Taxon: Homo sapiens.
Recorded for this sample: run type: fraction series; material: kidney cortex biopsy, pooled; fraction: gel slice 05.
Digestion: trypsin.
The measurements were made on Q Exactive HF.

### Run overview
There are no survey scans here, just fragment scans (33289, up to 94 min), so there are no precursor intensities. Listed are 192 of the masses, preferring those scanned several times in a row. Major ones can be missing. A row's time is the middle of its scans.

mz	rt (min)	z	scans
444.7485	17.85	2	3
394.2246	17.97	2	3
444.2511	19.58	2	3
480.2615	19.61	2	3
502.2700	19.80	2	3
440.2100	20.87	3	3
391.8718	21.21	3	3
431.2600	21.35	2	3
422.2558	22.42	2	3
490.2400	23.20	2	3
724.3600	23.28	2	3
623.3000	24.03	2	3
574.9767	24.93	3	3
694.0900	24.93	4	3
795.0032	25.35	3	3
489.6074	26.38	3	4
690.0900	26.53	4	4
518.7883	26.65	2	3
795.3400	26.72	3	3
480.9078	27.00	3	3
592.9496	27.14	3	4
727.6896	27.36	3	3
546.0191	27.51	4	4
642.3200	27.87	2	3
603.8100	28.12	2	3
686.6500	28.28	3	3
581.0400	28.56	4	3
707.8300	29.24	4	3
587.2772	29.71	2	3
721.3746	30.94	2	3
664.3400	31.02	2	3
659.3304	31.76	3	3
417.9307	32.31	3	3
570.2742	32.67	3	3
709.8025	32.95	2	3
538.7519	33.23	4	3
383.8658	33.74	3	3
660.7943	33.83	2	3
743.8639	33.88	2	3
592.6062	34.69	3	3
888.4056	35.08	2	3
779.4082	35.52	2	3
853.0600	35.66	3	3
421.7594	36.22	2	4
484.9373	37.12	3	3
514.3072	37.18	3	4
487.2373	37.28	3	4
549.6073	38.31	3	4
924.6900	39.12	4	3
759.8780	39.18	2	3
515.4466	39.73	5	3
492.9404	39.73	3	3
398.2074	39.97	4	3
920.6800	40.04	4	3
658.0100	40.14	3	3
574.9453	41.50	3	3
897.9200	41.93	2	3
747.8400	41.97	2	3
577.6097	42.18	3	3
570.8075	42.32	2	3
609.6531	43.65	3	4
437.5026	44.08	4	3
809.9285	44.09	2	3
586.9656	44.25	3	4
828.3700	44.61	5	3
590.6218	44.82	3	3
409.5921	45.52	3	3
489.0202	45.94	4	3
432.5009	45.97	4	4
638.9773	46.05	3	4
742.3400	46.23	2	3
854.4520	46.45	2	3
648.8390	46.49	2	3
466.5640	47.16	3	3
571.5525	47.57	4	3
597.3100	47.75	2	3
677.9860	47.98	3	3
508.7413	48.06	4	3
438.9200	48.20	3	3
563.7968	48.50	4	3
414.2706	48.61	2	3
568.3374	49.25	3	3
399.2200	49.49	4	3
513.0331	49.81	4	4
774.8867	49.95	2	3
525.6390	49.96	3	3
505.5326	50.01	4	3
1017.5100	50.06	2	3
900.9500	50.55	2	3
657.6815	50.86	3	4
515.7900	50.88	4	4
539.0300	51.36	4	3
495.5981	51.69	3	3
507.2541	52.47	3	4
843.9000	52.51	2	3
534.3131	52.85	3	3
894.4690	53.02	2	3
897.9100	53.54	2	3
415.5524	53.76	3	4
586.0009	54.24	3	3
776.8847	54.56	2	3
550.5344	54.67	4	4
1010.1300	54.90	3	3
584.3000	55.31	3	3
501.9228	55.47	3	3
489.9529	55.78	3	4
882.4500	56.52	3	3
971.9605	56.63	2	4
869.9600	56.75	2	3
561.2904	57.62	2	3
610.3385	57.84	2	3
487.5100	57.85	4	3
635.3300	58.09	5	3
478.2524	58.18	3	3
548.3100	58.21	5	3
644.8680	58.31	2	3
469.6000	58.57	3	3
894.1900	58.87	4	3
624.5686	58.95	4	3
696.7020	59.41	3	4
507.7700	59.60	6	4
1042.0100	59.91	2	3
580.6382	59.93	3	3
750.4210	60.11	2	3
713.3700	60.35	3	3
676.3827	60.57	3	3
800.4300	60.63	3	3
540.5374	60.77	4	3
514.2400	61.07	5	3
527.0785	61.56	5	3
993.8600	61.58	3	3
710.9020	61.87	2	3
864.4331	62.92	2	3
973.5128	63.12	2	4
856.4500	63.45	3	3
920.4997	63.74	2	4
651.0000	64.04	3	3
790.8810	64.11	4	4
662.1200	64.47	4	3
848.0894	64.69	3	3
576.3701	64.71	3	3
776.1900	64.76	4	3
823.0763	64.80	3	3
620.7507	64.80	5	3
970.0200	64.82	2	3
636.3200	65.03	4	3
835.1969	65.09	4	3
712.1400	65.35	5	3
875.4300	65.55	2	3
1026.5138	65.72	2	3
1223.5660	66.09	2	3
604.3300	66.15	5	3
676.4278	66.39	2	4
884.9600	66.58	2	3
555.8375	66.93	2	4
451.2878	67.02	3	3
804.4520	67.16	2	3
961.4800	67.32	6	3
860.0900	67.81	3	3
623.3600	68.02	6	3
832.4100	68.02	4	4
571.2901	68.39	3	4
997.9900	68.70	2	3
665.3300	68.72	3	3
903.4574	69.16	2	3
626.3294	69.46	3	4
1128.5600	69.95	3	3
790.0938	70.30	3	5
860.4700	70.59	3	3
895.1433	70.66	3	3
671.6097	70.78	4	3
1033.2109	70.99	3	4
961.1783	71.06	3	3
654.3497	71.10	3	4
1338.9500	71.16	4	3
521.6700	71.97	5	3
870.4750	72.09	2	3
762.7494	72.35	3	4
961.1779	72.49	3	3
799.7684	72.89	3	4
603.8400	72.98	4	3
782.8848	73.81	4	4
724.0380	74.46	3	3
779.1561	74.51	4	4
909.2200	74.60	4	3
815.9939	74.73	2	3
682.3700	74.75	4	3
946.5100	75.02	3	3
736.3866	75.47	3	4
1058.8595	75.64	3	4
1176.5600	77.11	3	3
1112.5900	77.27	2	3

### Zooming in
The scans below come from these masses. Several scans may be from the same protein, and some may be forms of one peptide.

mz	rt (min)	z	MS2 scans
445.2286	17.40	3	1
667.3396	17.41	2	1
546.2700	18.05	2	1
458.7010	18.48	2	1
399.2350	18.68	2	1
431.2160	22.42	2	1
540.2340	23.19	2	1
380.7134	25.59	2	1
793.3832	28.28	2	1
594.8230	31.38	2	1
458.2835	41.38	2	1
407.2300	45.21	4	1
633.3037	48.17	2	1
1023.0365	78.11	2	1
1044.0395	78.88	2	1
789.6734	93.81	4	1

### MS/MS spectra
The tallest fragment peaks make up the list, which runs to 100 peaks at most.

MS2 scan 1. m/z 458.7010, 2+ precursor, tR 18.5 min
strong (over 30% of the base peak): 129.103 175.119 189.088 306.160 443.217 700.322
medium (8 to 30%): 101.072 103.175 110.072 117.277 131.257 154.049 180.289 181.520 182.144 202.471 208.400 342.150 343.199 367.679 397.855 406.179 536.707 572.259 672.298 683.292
Interpretation: SEQEHMR
Reliability: 0.99
Fragment annotation:
  101.072 immonium Q
  110.072 immonium H
  175.119 y1
  189.088 a2
  306.160 y2
  342.150 y5-NH3++
  406.179 y6-H2O++
  443.217 y3
  572.259 y4
  683.292 y5-NH3
  700.322 y5

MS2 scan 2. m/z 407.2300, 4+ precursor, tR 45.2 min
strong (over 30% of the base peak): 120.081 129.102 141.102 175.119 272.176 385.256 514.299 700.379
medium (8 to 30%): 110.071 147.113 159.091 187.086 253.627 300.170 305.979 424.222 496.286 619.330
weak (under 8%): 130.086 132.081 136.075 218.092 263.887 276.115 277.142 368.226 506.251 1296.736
Interpretation: WLLWPMLFPVAPR
Reliability: 0.90
Fragment annotation:
  120.081 immonium F
  159.091 immonium W
  175.119 y1
  272.176 y2
  300.170 b2
  385.256 a3
  514.299 y9++

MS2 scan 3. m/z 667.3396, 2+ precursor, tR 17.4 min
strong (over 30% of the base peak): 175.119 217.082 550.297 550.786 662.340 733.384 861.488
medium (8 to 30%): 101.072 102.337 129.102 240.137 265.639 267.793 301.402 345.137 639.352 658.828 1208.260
Interpretation: SEQQKATEKER
Reliability: 0.99
Fragment annotation:
  101.072 immonium Q
  175.119 y1
  217.082 b2
  345.137 b3
  550.297 y9-H2O++
  550.786 y9-NH3++
  658.828 parent-NH3++
  662.340 y5
  733.384 y6
  861.488 y7

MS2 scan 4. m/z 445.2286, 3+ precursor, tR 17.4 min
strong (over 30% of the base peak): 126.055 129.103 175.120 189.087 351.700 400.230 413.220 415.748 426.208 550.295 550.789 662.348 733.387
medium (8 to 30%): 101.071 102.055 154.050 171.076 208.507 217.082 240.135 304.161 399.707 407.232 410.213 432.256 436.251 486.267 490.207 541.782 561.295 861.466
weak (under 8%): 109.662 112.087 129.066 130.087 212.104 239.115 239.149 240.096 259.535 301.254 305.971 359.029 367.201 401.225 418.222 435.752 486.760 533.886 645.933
Same neutral mass as scan 3, in a different charge state and at about the same time. Shared peaks include scan 3's b2, y1, y5 and y6.
Interpretation: SEQQKATEKER
Reliability: 0.99
Fragment annotation:
  101.071 immonium Q
  102.055 immonium E
  112.087 immonium R-NH3
  175.120 y1
  189.087 a2
  217.082 b2
  304.161 y2
  367.201 y6++
  432.256 y3
  486.267 y8-H2O++
  486.760 y8-NH3++
  550.295 y9-H2O++
  550.789 y9-NH3++
  561.295 y4
  662.348 y5
  733.387 y6
  861.466 y7

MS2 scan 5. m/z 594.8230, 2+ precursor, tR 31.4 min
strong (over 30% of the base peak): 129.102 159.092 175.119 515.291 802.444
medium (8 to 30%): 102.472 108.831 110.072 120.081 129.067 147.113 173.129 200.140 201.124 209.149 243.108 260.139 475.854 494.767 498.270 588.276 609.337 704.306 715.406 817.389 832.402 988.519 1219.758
Interpretation: VTWSTVPKDR
Reliability: 0.99
Fragment annotation:
  159.092 immonium W
  173.129 a2
  175.119 y1
  201.124 b2
  494.767 y8++
  498.270 y4-NH3
  515.291 y4
  715.406 y6
  802.444 y7
  988.519 y8

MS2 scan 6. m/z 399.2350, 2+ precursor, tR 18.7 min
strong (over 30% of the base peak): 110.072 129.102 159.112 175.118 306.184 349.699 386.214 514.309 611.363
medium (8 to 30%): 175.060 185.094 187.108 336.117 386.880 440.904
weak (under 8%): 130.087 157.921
Interpretation: VSPKNPR
Reliability: 0.99
Fragment annotation:
  159.112 a2
  175.118 y1
  185.094 int. SP
  187.108 b2
  306.184 y5++
  349.699 y6++
  386.214 y3
  514.309 y4
  611.363 y5

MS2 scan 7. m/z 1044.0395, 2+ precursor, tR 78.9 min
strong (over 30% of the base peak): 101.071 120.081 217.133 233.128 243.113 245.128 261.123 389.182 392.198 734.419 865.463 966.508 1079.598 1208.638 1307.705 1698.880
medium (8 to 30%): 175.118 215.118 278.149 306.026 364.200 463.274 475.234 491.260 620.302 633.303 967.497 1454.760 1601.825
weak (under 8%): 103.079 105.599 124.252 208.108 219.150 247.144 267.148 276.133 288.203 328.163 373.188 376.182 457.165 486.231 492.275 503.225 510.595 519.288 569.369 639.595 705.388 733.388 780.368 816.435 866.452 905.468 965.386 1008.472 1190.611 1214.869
Interpretation: [Acetyl]-AFQPFFVELTMPYSVIR
Reliability: 0.85
Fragment annotation:
  101.071 immonium Q
  120.081 immonium F
  175.118 y1
  217.133 int. PF-CO
  219.150 int. FV-CO
  233.128 a2
  243.113 b2-H2O
  245.128 int. PF
  247.144 int. FV
  261.123 b2
  276.133 int. FQ
  288.203 y2
  373.188 int. FQP
  389.182 b3
  392.198 int. PFF
  486.231 b4
  633.303 b5
  733.388 int. PFFVEL
  734.419 y6
  780.368 b6
  865.463 y7
  905.468 y15-NH3++
  966.508 y8
  1008.472 b8
  1079.598 y9
  1190.611 y10-H2O
  1208.638 y10
  1307.705 y11
  1454.760 y12
  1601.825 y13
  1698.880 y14

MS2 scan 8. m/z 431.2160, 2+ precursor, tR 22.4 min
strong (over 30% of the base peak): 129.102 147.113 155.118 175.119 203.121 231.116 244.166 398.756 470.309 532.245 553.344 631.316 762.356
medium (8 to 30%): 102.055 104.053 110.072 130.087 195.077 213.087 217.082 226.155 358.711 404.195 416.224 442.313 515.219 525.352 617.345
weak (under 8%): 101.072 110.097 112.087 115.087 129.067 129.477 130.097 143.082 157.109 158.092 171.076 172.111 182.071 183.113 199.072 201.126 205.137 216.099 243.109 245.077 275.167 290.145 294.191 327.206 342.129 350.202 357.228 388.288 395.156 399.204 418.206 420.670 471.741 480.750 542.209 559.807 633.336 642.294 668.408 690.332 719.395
Interpretation: VMVNQDR
Reliability: 0.99
Fragment annotation:
  101.072 immonium Q
  104.053 immonium M
  112.087 immonium R-NH3
  157.109 y1-H2O
  158.092 y1-NH3
  175.119 y1
  203.121 a2
  231.116 b2
  290.145 y2
  418.206 y3
  515.219 y4-NH3
  532.245 y4
  631.316 y5
  762.356 y6

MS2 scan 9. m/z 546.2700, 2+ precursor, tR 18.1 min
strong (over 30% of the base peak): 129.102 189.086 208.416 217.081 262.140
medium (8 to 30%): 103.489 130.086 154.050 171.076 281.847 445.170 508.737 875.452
Interpretation: SENNSGIKDK
Reliability: 0.80
Fragment annotation:
  129.102 y1-H2O
  130.086 y1-NH3
  189.086 a2
  217.081 b2
  262.140 y2
  445.170 b4
  875.452 y8

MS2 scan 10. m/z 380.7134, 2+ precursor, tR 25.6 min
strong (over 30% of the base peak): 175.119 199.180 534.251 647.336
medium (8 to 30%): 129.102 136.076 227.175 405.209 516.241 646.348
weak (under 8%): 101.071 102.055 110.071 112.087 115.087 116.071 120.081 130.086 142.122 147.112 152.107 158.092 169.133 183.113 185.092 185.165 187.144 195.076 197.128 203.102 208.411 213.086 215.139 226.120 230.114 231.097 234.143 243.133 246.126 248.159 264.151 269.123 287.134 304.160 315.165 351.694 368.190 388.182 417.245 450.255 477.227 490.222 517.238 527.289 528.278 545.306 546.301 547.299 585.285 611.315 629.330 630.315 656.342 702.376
Interpretation: LIGNESK
Reliability: 0.98
Fragment annotation:
  102.055 immonium E
  129.102 y1-H2O
  130.086 y1-NH3
  147.112 y1
  199.180 a2
  227.175 b2
  230.114 y4-H2O++
  234.143 y2
  315.165 y6-H2O++
  477.227 y4
  516.241 y5-H2O
  527.289 b5
  534.251 y5
  629.330 y6-H2O
  630.315 y6-NH3
  647.336 y6

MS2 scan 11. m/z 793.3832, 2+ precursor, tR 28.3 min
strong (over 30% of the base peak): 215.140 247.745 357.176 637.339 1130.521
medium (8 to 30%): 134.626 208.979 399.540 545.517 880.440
Interpretation: IENVSYQDKGNYR
Reliability: 0.90
Fragment annotation:
  215.140 a2
  357.176 b3
  637.339 y5
  880.440 y7
  1130.521 y9

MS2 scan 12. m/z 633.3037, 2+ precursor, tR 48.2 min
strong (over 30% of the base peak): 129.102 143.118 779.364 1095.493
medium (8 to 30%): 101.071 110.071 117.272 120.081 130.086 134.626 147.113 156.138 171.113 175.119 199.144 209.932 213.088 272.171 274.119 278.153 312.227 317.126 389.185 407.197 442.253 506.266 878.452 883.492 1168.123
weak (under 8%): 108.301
Interpretation: AVGC[Carbamidomethyl]VSWVEMK
Reliability: 0.99
Fragment annotation:
  129.102 y1-H2O
  130.086 y1-NH3
  143.118 a2
  147.113 y1
  171.113 b2
  274.119 int. SW
  278.153 y2
  317.126 int. VGC[Carbamidomethyl]
  389.185 y3-H2O
  407.197 y3
  506.266 y4
  779.364 y6
  878.452 y7
  1095.493 y9

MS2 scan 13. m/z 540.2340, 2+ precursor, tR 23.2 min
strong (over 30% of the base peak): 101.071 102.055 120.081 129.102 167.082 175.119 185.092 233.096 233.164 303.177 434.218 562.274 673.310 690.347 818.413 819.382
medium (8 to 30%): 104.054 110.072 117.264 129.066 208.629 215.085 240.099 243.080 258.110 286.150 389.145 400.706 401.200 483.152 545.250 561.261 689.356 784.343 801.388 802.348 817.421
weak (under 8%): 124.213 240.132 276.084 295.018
Interpretation: EMEQQMQR
Reliability: 0.99
Fragment annotation:
  101.071 immonium Q
  102.055 a1
  104.054 immonium M
  175.119 y1
  233.096 a2
  240.099 int. EQ-H2O
  243.080 b2-H2O
  258.110 int. EQ
  286.150 y2-NH3
  303.177 y2
  434.218 y3
  545.250 y4-NH3
  562.274 y4
  673.310 y5-NH3
  690.347 y5
  802.348 y6-NH3
  819.382 y6

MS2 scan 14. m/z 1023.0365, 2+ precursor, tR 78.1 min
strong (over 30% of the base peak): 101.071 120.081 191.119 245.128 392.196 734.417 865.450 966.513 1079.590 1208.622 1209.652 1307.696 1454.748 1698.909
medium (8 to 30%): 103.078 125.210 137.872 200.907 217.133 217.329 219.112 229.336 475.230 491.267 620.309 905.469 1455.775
Relative to scan 7, the neutral mass is about 42.01 Da lighter. Shared peaks include that scan's y6, y7, y8, y9, y10, y11, y12 and y14. Shifted by that mass: that scan's b2 to 219.112.
Interpretation: AFQPFFVELTMPYSVIR
Reliability: 0.99
Fragment annotation:
  101.071 immonium Q
  120.081 immonium F
  191.119 a2
  217.133 int. PF-CO
  219.112 b2
  245.128 int. PF
  392.196 int. PFF
  491.267 int. PFFV
  620.309 int. PFFVE
  734.417 y6
  865.450 y7
  905.469 y15-NH3++
  966.513 y8
  1079.590 y9
  1208.622 y10
  1307.696 y11
  1454.748 y12
  1698.909 y14

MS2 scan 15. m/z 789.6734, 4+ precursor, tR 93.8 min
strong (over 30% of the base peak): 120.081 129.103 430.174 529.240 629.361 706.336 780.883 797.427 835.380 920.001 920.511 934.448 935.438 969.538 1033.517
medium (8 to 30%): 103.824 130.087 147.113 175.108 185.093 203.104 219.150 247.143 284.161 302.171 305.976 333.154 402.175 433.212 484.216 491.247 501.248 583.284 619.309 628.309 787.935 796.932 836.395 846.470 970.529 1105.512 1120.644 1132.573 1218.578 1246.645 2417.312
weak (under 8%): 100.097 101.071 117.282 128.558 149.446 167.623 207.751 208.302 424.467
Interpretation: TTVMVKNEDSLVFVQTDKSIYKPGQTVK
Reliability: 0.90
Fragment annotation:
  101.071 immonium Q
  120.081 immonium F
  129.103 y1-H2O
  130.087 y1-NH3
  147.113 y1
  175.108 a2
  185.093 b2-H2O
  203.104 b2
  284.161 b3-H2O
  302.171 b3
  433.212 b4
  629.361 y6
  787.935 y14-H2O++
  796.932 y14++
  797.427 y14++ isotope
  846.470 y15++
  920.001 y16++
  920.511 y8
  969.538 y17++
  1105.512 b10
  1120.644 y10

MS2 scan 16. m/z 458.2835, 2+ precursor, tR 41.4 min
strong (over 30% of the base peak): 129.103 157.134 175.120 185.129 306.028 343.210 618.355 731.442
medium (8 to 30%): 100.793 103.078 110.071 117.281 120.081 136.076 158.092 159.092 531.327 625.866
Interpretation: LALSTAIAR
Reliability: 0.98
Fragment annotation:
  157.134 a2
  158.092 y1-NH3
  175.120 y1
  185.129 b2
  531.327 y5
  618.355 y6
  731.442 y7

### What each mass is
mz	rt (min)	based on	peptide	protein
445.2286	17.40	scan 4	SEQQKATEKER	NUMA1
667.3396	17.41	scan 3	SEQQKATEKER	NUMA1
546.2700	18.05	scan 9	SENNSGIKDK (uncertain)	SLC16A4, if the peptide is right
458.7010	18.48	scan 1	SEQEHMR	LMTK2
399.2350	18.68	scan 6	VSPKNPR	CHL1
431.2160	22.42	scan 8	VMVNQDR	KIF21A
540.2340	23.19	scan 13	EMEQQMQR	CPT1A
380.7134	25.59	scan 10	LIGNESK	GCN1
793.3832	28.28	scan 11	IENVSYQDKGNYR	CHL1
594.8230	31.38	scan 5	VTWSTVPKDR	CHL1
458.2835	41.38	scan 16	LALSTAIAR	SLC16A4
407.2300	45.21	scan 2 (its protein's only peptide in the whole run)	WLLWPMLFPVAPR	MOV10 (rests on one peptide)
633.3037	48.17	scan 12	AVGC[Carbamidomethyl]VSWVEMK	CLCNKB (or a close relative)
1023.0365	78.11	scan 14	AFQPFFVELTMPYSVIR	A2M (or a close relative)
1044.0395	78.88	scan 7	[Acetyl]-AFQPFFVELTMPYSVIR	A2M (or a close relative)
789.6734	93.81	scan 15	TTVMVKNEDSLVFVQTDKSIYKPGQTVK	A2M

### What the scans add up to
- Scans 5, 6 and 11: 3 peptides of Neural cell adhesion molecule L1-like protein (CHL1, O00533). These scans cover residues 297-309, 519-525 and 828-837 of its 1208 residues.
- Scans 7, 14 and 15: 2 peptides of Alpha-2-macroglobulin (A2M, P01023). These scans cover residues 118-145 and 788-804 of its 1474 residues. 1 of the peptides could also come from a close relative.